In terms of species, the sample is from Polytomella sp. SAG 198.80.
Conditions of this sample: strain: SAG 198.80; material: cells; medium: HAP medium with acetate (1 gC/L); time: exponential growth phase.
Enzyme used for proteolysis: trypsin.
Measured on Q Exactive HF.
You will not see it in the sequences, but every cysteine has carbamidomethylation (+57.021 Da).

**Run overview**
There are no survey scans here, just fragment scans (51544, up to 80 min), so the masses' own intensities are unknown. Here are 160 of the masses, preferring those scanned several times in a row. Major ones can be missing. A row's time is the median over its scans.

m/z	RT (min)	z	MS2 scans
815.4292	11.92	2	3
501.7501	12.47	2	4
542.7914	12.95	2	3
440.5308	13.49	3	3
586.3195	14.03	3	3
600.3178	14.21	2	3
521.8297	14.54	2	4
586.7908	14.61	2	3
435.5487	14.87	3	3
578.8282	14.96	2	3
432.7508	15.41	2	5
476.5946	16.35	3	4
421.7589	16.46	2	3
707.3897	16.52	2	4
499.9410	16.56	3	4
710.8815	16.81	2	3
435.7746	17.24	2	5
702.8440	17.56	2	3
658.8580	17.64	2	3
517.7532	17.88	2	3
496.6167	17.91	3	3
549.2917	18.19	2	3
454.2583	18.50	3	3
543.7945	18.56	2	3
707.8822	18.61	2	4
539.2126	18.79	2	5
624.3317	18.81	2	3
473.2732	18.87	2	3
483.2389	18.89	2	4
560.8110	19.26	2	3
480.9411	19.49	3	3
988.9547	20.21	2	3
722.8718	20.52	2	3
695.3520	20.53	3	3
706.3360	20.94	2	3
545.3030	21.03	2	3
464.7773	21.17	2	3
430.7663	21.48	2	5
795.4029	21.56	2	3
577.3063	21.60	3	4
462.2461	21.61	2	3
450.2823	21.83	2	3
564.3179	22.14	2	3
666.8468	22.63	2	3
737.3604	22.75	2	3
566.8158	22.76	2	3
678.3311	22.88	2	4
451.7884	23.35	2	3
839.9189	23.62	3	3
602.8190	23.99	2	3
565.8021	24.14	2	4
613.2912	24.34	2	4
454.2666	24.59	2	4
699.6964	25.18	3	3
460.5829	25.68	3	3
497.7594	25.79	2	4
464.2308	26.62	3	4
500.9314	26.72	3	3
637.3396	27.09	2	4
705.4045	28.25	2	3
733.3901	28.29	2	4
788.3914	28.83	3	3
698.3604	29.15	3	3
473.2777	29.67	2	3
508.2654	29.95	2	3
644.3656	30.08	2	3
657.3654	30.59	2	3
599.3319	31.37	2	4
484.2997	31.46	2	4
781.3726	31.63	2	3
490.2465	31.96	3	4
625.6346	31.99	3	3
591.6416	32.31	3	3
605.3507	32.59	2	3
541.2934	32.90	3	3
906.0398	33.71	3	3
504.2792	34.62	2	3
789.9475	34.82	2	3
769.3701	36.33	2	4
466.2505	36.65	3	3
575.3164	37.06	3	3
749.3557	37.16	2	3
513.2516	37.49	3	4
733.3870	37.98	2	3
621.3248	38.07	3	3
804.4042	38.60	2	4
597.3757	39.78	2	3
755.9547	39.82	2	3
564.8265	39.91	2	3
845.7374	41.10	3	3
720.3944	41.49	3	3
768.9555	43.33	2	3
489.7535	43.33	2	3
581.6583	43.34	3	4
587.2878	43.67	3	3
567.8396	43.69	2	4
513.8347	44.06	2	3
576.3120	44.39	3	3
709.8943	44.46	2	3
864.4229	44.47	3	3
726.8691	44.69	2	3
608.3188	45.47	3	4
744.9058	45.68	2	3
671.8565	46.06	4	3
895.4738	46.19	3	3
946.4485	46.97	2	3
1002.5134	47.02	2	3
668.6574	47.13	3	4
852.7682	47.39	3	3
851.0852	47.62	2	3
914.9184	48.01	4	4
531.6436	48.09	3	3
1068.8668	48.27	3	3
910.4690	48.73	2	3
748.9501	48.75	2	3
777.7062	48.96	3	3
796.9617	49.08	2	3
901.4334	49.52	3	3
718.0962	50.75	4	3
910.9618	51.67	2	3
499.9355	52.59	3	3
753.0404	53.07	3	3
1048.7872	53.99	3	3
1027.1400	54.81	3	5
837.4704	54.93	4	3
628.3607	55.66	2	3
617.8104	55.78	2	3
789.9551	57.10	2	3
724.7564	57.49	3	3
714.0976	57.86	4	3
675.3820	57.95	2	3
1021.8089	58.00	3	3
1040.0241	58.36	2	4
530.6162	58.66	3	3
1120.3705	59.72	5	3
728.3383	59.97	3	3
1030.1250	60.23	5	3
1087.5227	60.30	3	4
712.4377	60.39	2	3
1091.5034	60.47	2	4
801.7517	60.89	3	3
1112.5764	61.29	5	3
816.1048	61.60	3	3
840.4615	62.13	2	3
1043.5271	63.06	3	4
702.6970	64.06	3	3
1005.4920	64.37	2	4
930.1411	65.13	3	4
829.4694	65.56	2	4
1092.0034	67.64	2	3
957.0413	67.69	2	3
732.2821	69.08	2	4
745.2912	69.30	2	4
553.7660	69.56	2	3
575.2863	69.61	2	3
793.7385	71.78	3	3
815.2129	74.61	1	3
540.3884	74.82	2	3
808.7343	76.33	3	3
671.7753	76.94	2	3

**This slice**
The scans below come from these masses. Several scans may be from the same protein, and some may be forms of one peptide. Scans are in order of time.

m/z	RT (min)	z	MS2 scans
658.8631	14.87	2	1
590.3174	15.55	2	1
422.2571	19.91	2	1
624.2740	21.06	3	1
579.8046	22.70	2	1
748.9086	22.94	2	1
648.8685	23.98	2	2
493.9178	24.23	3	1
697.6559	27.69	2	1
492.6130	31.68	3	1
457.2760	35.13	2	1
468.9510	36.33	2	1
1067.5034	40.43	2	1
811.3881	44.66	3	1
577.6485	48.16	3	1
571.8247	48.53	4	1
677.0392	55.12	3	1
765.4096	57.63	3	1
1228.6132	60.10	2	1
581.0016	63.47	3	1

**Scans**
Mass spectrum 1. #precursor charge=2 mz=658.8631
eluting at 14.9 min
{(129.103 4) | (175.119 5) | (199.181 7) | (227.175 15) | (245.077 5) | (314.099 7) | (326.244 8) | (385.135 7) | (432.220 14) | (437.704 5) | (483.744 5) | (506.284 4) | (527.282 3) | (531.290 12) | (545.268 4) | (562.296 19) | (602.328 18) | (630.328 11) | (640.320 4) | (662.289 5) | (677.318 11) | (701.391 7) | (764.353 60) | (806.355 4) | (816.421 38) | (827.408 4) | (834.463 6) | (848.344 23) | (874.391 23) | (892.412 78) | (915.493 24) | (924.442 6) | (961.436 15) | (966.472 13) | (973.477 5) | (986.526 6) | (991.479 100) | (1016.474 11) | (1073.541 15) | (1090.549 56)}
Labelled peaks: y1 +R (175.119), y5 (562.296), y6 +D (677.318), y7 +S (764.353), y8 +Q (892.412), y9 +V (991.479), y10 +V (1090.549), b2 +LL (227.175), b3 +V (326.244), y5-NH3 (545.268), y8-H2O²⁺ (437.704), y9-H2O (973.477), a2 (199.181)
Likeliest peptide: LLVVQSDQSTAR
Certainty: confident

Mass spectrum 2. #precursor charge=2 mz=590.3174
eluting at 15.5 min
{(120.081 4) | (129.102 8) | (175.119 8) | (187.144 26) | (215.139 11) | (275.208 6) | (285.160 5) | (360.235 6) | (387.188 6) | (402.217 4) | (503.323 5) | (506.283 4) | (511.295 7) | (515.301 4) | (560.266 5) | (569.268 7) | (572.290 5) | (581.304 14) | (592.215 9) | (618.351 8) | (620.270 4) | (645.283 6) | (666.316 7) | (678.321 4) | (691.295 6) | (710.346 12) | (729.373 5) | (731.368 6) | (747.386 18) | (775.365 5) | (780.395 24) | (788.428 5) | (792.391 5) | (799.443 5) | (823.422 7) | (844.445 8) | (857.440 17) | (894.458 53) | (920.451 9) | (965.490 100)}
Labelled peaks: y2 +KK (275.208), y4 +EV (503.323), y5 +D (618.351), y6 +E (747.386), y7 +F (894.458), y8 +A (965.490), b2 +TL (215.139), y1-H2O (129.102), y6-H2O (729.373), a2 (187.144), p-H2O²⁺ (581.304), F immonium (120.081)
Likeliest peptide: TLAFEDEVKK
Certainty: confident

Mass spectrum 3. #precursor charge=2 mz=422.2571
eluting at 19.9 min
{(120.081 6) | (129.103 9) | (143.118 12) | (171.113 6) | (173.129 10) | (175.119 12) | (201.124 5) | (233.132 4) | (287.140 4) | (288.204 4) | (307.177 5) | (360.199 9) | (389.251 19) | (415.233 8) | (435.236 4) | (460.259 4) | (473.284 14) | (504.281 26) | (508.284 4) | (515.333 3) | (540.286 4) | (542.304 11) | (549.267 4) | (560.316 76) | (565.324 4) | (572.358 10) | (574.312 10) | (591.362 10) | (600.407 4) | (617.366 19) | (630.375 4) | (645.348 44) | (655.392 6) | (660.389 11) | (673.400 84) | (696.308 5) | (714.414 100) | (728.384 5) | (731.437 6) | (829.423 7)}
Labelled peaks: y1 +R (175.119), y3 +QG (360.199), y4 +I (473.284), y5 +S (560.316), y6 +L (673.400), b2 +GI (171.113), y5-H2O (542.304), y6-H2O (655.392), a2 (143.118)
Likeliest peptide: GILSIQGR
Certainty: confident

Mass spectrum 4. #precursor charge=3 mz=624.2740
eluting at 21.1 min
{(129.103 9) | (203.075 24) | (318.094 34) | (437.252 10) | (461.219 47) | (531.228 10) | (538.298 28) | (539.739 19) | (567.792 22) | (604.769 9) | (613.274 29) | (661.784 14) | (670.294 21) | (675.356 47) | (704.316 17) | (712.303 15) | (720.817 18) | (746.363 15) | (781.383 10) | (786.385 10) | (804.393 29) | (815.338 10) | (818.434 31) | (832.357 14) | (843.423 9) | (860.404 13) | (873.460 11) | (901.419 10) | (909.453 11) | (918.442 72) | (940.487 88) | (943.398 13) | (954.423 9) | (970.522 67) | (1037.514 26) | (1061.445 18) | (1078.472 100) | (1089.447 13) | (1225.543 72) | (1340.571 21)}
Labelled peaks: y3 +YVR (437.252), y4 +T (538.298), y5 +H (675.356), y6 +E (804.393), y7 +N (918.442), y8 +C (1078.472), y8²⁺ (539.739), y9 +F (1225.543), y9²⁺ (613.274), y10²⁺ +N (670.294), y11²⁺ +T (720.817), b3 +SDD (318.094), y6-H2O (786.385), y7-NH3 (901.419), y8-NH3 (1061.445), y8-NH3²⁺ (531.228), y10-NH3²⁺ (661.784), y11-NH3²⁺ (712.303)
Likeliest peptide: SDDLTNFCNEHTYVR
Certainty: confident

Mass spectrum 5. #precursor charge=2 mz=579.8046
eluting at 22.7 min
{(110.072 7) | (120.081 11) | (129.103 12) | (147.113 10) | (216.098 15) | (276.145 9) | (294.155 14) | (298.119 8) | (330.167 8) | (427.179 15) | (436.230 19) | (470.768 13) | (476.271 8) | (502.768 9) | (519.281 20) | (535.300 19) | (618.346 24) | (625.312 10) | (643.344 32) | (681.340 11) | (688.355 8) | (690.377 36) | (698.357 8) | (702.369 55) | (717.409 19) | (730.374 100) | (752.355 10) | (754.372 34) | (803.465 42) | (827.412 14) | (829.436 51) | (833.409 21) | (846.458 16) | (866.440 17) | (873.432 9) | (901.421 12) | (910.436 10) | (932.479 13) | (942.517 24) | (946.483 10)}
Labelled peaks: y5 (643.344), y6 +S (730.374), y7 +V (829.436), y8 +L (942.517), b3 +TDL (330.167)
Likeliest peptide: TDLVSPEELR
Certainty: fairly confident

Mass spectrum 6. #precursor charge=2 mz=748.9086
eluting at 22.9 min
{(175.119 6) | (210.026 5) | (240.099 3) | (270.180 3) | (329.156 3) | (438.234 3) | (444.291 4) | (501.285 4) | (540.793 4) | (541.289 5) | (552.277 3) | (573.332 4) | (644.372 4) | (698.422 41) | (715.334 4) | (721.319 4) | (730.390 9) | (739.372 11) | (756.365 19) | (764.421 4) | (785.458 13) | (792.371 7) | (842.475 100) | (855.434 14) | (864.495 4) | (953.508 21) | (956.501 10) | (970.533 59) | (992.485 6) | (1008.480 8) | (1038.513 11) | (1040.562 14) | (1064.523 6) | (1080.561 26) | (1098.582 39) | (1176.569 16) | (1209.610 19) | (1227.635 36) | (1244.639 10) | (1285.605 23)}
Labelled peaks: y1 +R (175.119), y6 (698.422), y7 +S (785.458), y8 +G (842.475), y9 +Q (970.533), y10 +Q (1098.582), y11 +E (1227.635), b3 +GIV (270.180), b12 (1209.610), y9-NH3 (953.508), y10-H2O²⁺ (540.793), y10-NH3²⁺ (541.289)
Likeliest peptide: GIVEQQGSPAEIIR
Certainty: confident

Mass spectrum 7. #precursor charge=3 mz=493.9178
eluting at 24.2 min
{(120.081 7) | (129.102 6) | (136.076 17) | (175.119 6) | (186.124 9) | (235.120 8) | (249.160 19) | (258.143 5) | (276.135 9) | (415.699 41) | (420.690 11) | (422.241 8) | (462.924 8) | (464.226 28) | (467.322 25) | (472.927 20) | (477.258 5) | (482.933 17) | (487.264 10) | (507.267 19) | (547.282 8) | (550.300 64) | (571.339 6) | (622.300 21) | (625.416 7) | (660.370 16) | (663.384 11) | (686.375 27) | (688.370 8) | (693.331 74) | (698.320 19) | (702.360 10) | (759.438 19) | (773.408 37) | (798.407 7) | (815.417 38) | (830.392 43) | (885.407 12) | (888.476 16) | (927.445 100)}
Labelled peaks: y1 +R (175.119), y4 +QFG (507.267), y5 +D (622.300), y6 +A (693.331), y7 +H (830.392), y7²⁺ (415.699), y8 +P (927.445), y8²⁺ (464.226), a2 (249.160), int(PH) (235.120), int(QF) (276.135), F immonium (120.081), Y immonium (136.076)
Likeliest peptide: LYIYPHADQFGR
Certainty: confident

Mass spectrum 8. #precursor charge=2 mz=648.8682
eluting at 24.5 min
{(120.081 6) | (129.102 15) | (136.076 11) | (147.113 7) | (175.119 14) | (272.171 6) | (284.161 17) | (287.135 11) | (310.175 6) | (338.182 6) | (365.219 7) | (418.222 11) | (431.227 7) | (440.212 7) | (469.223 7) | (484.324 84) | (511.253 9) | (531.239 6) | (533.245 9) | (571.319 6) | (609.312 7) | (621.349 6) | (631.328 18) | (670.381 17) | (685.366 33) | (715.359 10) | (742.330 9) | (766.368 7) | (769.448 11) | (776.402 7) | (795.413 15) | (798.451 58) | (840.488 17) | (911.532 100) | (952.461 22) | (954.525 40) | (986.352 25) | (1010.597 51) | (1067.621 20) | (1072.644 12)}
Labelled peaks: y1 +R (175.119), y4 +PVL (484.324), y6 +AD (670.381), y7 +V (769.448), y8 +A (840.488), y9 +N (954.525), y10 +L (1067.621), b4-NH3 (440.212), b5-NH3 (511.253), b8-H2O (795.413)
Likeliest peptide: QTLNAVADPVLR
Certainty: confident

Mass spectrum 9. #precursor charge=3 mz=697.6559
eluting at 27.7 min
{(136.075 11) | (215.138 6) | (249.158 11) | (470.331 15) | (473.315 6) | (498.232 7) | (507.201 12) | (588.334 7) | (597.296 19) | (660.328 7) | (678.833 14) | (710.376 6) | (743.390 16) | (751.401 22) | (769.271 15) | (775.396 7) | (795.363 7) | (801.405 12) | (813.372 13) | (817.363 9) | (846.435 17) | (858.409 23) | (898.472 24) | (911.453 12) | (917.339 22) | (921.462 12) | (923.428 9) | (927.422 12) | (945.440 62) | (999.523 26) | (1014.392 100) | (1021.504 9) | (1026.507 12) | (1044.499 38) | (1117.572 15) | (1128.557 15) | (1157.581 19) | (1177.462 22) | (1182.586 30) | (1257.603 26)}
Labelled peaks: y4 (473.315), y6 +YD (751.401), y7 +F (898.472), y8 +T (999.523), y9 +E (1128.557), y10 +E (1257.603), y13-H2O²⁺ (813.372), a2 (249.158), int(EETF) (507.201), Y immonium (136.075)
Likeliest peptide: YIGNQEEEETFYDAVKR
Certainty: fairly confident

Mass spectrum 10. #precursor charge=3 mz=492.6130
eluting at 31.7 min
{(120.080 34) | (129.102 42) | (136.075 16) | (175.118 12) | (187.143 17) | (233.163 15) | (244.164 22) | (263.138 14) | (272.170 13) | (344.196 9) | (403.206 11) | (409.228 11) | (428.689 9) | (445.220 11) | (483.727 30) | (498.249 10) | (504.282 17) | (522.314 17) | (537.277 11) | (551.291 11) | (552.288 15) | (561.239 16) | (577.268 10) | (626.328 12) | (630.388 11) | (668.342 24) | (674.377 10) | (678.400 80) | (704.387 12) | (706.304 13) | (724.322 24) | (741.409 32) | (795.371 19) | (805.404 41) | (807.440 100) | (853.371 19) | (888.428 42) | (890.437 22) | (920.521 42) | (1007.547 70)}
Labelled peaks: y1 +R (175.118), y2 +P (272.170), y3 +H (409.228), y4 +L (522.314), y6 +GV (678.400), y7 +E (807.440), y8 +L (920.521), y9²⁺ +S (504.282)
Likeliest peptide: LAAAAASLEGVLHPR
Certainty: confident

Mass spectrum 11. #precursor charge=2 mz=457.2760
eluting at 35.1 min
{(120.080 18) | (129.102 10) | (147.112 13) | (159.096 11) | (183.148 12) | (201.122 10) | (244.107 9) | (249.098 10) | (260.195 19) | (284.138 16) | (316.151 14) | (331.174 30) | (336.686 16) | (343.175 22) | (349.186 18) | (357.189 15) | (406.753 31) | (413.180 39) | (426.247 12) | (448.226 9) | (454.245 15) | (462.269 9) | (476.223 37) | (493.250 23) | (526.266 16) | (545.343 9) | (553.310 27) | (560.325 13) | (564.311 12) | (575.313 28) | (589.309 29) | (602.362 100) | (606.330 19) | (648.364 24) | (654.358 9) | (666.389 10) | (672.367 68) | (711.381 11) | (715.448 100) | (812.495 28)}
Labelled peaks: y1 +K (147.112), y2 +I (260.195), y4 +WV (545.343), y5 +G (602.362), y6 +L (715.448), y7 +P (812.495), y7²⁺ (406.753), b6 (654.358), y1-H2O (129.102), int(GWV) (343.175), int(LGW) (357.189), int(PLGW) (454.245), int(PLGWV) (553.310), int(PLGWVI) (666.389)
Likeliest peptide: TPLGWVIK
Certainty: confident

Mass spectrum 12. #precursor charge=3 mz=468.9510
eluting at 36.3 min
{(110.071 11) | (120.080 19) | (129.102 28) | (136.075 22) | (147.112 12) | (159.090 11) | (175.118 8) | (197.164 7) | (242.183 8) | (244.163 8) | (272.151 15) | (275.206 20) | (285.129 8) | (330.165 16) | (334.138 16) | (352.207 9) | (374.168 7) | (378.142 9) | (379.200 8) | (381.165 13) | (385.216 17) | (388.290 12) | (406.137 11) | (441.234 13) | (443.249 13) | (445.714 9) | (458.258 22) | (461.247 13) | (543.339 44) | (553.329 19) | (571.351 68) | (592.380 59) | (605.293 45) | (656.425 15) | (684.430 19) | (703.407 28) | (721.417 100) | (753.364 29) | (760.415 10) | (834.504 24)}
Labelled peaks: y1 +K (147.112), y2 +K (275.206), y3 +I (388.290), y5 +GF (592.380), y6 +E (721.417), y7 +L (834.504), b2 +KL (242.183), b4 +SE (458.258), b6 +LL (684.430), y1-H2O (129.102), y6-H2O (703.407), y6-H2O²⁺ (352.207), b4-NH3 (441.234), b5-H2O (553.329), int(LSE) (330.165), int(EGF) (334.138), int(LSEL) (443.249), F immonium (120.080)
Likeliest peptide: KLSELLEGFIKK
Certainty: confident

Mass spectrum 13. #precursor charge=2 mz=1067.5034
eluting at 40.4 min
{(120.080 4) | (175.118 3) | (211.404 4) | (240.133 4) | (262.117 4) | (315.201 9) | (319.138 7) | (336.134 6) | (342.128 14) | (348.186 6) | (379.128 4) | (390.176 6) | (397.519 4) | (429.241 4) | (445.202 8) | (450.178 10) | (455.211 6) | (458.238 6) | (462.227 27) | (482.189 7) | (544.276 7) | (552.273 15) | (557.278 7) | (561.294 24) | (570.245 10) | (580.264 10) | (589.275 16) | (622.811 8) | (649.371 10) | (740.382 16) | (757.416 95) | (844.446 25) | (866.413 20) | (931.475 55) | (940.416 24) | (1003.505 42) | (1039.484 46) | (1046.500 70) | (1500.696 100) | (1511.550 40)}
Labelled peaks: y3 +NSK (348.186), y4 +N (462.227), y5 +V (561.294), y7 +PV (757.416), y8 +S (844.446), y9 +S (931.475), y10 +D (1046.500), y14 (1500.696), y4-NH3 (445.202), y5-NH3 (544.276), y7-NH3 (740.382), int(FN) (262.117), int(GFN) (319.138), int(MGF) (336.134), int(PED) (342.128), int(MGFN) (450.178), int(PEDI) (455.211), F immonium (120.080)
Likeliest peptide: ALMGFNPEDIDSSPVVNNSK
Certainty: fairly confident

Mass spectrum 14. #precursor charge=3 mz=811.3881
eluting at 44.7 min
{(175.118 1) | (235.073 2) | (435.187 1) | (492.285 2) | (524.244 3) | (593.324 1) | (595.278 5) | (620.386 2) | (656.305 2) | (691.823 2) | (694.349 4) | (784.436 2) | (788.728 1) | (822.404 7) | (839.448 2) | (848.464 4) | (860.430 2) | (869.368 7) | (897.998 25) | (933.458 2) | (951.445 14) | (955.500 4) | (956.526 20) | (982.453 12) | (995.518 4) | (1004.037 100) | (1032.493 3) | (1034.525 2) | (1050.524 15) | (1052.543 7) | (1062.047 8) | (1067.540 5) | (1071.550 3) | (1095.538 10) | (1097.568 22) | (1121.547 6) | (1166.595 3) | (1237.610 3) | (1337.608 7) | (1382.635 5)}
Labelled peaks: y1 +R (175.118), y4 +YAD (524.244), y5 +A (595.278), y6 +V (694.349), y7 +Q (822.404), y8 +E (951.445), y9 +V (1050.524), y10 +A (1121.547), y12 +SE (1337.608), b8 (869.368), b8²⁺ (435.187), b9 +L (982.453), b10 +I (1095.538), b12²⁺ +SE (656.305), b13 +A (1382.635), b13²⁺ (691.823), y9-H2O (1032.493), a10 (1067.540)
Likeliest peptide: AGEERNPDLISEAVEQVAYADR
Certainty: confident

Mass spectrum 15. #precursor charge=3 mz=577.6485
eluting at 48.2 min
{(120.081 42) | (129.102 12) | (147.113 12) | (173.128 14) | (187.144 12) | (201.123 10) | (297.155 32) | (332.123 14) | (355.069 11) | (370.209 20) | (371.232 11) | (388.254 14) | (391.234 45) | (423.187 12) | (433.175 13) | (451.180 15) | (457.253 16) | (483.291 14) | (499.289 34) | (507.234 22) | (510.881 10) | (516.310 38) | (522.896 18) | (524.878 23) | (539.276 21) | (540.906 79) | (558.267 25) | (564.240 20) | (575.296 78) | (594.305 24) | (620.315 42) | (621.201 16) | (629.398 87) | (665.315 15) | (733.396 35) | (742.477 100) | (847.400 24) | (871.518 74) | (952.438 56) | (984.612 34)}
Labelled peaks: y1 +K (147.113), y3 +QL (388.254), y4 +Q (516.310), y5 +I (629.398), y6 +L (742.477), y7 +E (871.518), y8 +L (984.612), b4 (451.180), y1-H2O (129.102), y3-NH3 (371.232), y4-NH3 (499.289), b3-H2O (332.123), b4-H2O (433.175), a4 (423.187), int(PAQ) (297.155), int(IQQ) (370.209), int(LIQQ) (483.291), int(PAQLE) (539.276), F immonium (120.081)
Likeliest peptide: DSFTPAQLELIQQLK
Certainty: confident

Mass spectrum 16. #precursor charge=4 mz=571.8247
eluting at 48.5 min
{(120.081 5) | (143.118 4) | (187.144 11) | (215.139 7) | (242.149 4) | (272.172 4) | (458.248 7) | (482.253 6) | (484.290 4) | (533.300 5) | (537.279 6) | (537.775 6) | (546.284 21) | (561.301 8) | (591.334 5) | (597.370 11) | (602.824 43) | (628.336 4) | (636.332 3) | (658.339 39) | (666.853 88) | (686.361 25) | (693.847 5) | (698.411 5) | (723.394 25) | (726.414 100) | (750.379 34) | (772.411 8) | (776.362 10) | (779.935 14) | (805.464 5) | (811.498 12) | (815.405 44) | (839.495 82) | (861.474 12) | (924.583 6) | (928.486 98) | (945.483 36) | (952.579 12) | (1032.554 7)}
Labelled peaks: y2 +PR (272.172), y4 +RY (591.334), y8²⁺ (482.253), y9²⁺ +Q (546.284), y10²⁺ +L (602.824), y11²⁺ +Q (666.853), y12²⁺ +I (723.394), y13²⁺ +L (779.935), b4 (484.290), b5 +L (597.370), b6 +E (726.414), b7 +L (839.495), b8 +I (952.579), y6-NH3 (776.362), y8-H2O (945.483), y9-H2O²⁺ (537.279), y11-NH3²⁺ (658.339), b2-NH3²⁺ (120.081), a7 (811.498), a8 (924.583), int(IQ) (242.149), y9-H2O²⁺ iso1 (537.775)
Likeliest peptide: VRDLLELIQLQGLSDRYPR
Certainty: confident

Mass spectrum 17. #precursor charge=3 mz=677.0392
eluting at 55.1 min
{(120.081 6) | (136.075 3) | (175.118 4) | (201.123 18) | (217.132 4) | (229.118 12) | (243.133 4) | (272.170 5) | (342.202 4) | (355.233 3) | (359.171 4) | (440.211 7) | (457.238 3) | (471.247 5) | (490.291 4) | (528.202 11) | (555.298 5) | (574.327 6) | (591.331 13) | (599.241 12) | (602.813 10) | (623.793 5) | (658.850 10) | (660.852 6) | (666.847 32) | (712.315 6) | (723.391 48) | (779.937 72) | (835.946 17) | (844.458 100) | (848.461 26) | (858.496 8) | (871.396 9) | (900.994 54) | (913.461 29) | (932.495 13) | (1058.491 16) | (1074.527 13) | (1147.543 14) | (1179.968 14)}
Relative to scan 16, this peptide measures about 255.17 Da lighter. Recurring here: scan 16's y2, y4, y11²⁺, y12²⁺ and y13²⁺. Moved by the same mass: scan 16's b4 to 229.118 (b2 here), b5 to 342.202 (b3 here), b6 to 471.247 (b4 here).
Labelled peaks: y1 +R (175.118), y2 +P (272.170), y4 +RY (591.331), y11²⁺ (666.847), y12²⁺ +I (723.391), y13²⁺ +L (779.937), y14²⁺ +E (844.458), y15²⁺ +L (900.994), b2 +DL (229.118), b3 +L (342.202), b4 +E (471.247), y9-NH3 (1074.527), y14-NH3²⁺ (835.946), a2 (201.123), int(LE) (243.133), int(LIQ) (355.233), Y immonium (136.075)
Likeliest peptide: DLLELIQLQGLSDRYPR
Certainty: confident

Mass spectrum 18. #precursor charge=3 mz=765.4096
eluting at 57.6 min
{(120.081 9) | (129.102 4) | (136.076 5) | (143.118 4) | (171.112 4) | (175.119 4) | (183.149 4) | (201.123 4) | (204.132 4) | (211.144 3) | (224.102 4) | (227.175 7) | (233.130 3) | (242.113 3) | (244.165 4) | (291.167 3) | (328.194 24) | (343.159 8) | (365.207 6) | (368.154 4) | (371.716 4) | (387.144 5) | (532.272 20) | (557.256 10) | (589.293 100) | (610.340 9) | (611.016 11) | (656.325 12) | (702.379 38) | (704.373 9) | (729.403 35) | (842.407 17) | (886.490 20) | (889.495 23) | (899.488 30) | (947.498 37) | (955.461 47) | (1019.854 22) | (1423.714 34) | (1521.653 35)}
Labelled peaks: y2 +GK (204.132), y3 +S (291.167), y6 +PSG (532.272), y7 +G (589.293), y8 +L (702.379), y10 +AL (886.490), b2 +AV (171.112), b4 +DG (343.159), b6 +VD (557.256), b7 +V (656.325), b10 +DIA (955.461), y1-H2O (129.102), a2 (143.118), int(SI) (201.123), int(PGS-H2O) (224.102), int(LL) (227.175), int(PGS) (242.113)
Likeliest peptide: AVDGVDVDIAPGSIVALLGPSGSGK
Certainty: fairly confident

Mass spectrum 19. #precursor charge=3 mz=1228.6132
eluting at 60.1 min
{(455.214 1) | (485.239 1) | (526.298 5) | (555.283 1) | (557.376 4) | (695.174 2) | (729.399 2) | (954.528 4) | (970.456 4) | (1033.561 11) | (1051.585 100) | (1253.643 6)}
Labelled peaks: y5 (557.376), y9 (954.528), y10 +P (1051.585), y10²⁺ (526.298), y12 +SD (1253.643), int(PEEV) (455.214)
Likeliest peptide: VEVSAPTQASPEEVVEAEYEGIISDPPANDGLLVR picked at isotope +3
Certainty: tentative

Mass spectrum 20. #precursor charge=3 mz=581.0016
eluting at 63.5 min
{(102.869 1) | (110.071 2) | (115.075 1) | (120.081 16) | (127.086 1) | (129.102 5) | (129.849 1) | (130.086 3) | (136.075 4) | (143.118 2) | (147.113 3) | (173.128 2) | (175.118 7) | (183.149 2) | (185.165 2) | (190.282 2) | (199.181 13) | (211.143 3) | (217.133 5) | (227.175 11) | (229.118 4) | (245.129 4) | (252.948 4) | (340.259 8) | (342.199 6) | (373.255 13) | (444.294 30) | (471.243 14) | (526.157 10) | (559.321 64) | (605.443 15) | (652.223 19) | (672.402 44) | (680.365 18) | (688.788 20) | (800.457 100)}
Labelled peaks: y1 +R (175.118), y3 +VV (373.255), y4 +A (444.294), y5 +D (559.321), y6 +L (672.402), y8 +GA (800.457), b2 +LL (227.175), b3 +L (340.259), a2 (199.181), int(PF-CO) (217.133), int(LD) (229.118), int(PF) (245.129), int(LLD) (342.199), int(LLDE) (471.243), F immonium (120.081)
Likeliest peptide: LLLLDEPFGALDAVVR
Certainty: confident

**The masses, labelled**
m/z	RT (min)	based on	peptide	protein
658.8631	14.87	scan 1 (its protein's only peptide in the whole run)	LLVVQSDQSTAR	Damage-control phosphatase ARMT1-like metal-binding domain-containing protein (A0A7S0UPF3) (rests on one peptide)
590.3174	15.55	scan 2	TLAFEDEVKK	CRAL-TRIO domain-containing protein (A0A7S0VLS0)
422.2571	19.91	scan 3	GILSIQGR	CobW C-terminal domain-containing protein (A0A7S0YDA2)
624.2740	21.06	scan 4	SDDLTNFCNEHTYVR	CRAL-TRIO domain-containing protein (A0A7S0VLS0)
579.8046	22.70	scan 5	TDLVSPEELR	CobW C-terminal domain-containing protein (A0A7S0YDA2)
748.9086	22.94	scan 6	GIVEQQGSPAEIIR	ABC transporter domain-containing protein (A0A7S0UQV4)
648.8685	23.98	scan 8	QTLNAVADPVLR	Ribosome biogenesis protein BMS1/TSR1 C-terminal domain-containing protein (A0A7S0V253)
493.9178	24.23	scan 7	LYIYPHADQFGR	CRAL-TRIO domain-containing protein (A0A7S0VLS0)
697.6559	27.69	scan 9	YIGNQEEEETFYDAVKR	Ribosome biogenesis protein BMS1/TSR1 C-terminal domain-containing protein (A0A7S0V253)
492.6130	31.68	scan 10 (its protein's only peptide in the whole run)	LAAAAASLEGVLHPR	Uncharacterized protein (A0A7S0URW4) (rests on one peptide)
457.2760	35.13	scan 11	TPLGWVIK	ABC transporter domain-containing protein (A0A7S0UQV4)
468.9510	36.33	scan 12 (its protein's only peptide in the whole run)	KLSELLEGFIKK	Translation initiation factor IF2/IF5 domain-containing protein (A0A7S0V1M0) (rests on one peptide)
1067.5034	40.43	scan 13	ALMGFNPEDIDSSPVVNNSK	ABC transporter domain-containing protein (A0A7S0UQV4)
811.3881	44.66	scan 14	AGEERNPDLISEAVEQVAYADR	CobW C-terminal domain-containing protein (A0A7S0YDA2)
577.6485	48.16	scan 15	DSFTPAQLELIQQLK	CRAL-TRIO domain-containing protein (A0A7S0VLS0)
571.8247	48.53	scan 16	VRDLLELIQLQGLSDRYPR	ABC transporter domain-containing protein (A0A7S0UQV4)
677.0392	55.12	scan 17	DLLELIQLQGLSDRYPR	ABC transporter domain-containing protein (A0A7S0UQV4)
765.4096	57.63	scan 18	AVDGVDVDIAPGSIVALLGPSGSGK	ABC transporter domain-containing protein (A0A7S0UQV4)
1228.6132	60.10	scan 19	VEVSAPTQASPEEVVEAEYEGIISDPPANDGLLVR picked at isotope +3 (uncertain)	ABC transporter domain-containing protein (A0A7S0UQV4), if the peptide is right
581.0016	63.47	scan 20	LLLLDEPFGALDAVVR	ABC transporter domain-containing protein (A0A7S0UQV4)

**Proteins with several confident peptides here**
- Scans 2, 4, 7 and 15: 4 peptides of CRAL-TRIO domain-containing protein (PPAR00522_LOCUS22163, A0A7S0VLS0, Polytomella parva). These scans cover residues 6-20, 30-44, 89-100 and 251-260 of its 330 residues.
- Scans 3, 5 and 14: 3 peptides of CobW C-terminal domain-containing protein (PPAR00522_LOCUS6472, A0A7S0YDA2, Polytomella parva). These scans cover residues 210-231, 237-246 and 409-416 of its 484 residues.
- Scans 6, 11, 13, 16, 17, 18 and 20: 7 peptides of ABC transporter domain-containing protein (PPAR00522_LOCUS5800, A0A7S0UQV4, Polytomella parva). These scans cover residues 109-133, 207-225, 247-262, 303-316, 382-389 and 429-448 of its 506 residues. Scan 19 may belong here too.
- Scans 8 and 9: 2 peptides of Ribosome biogenesis protein BMS1/TSR1 C-terminal domain-containing protein (PPAR00522_LOCUS9972, A0A7S0V253, Polytomella parva). These scans cover residues 266-282 and 293-304 of its 603 residues.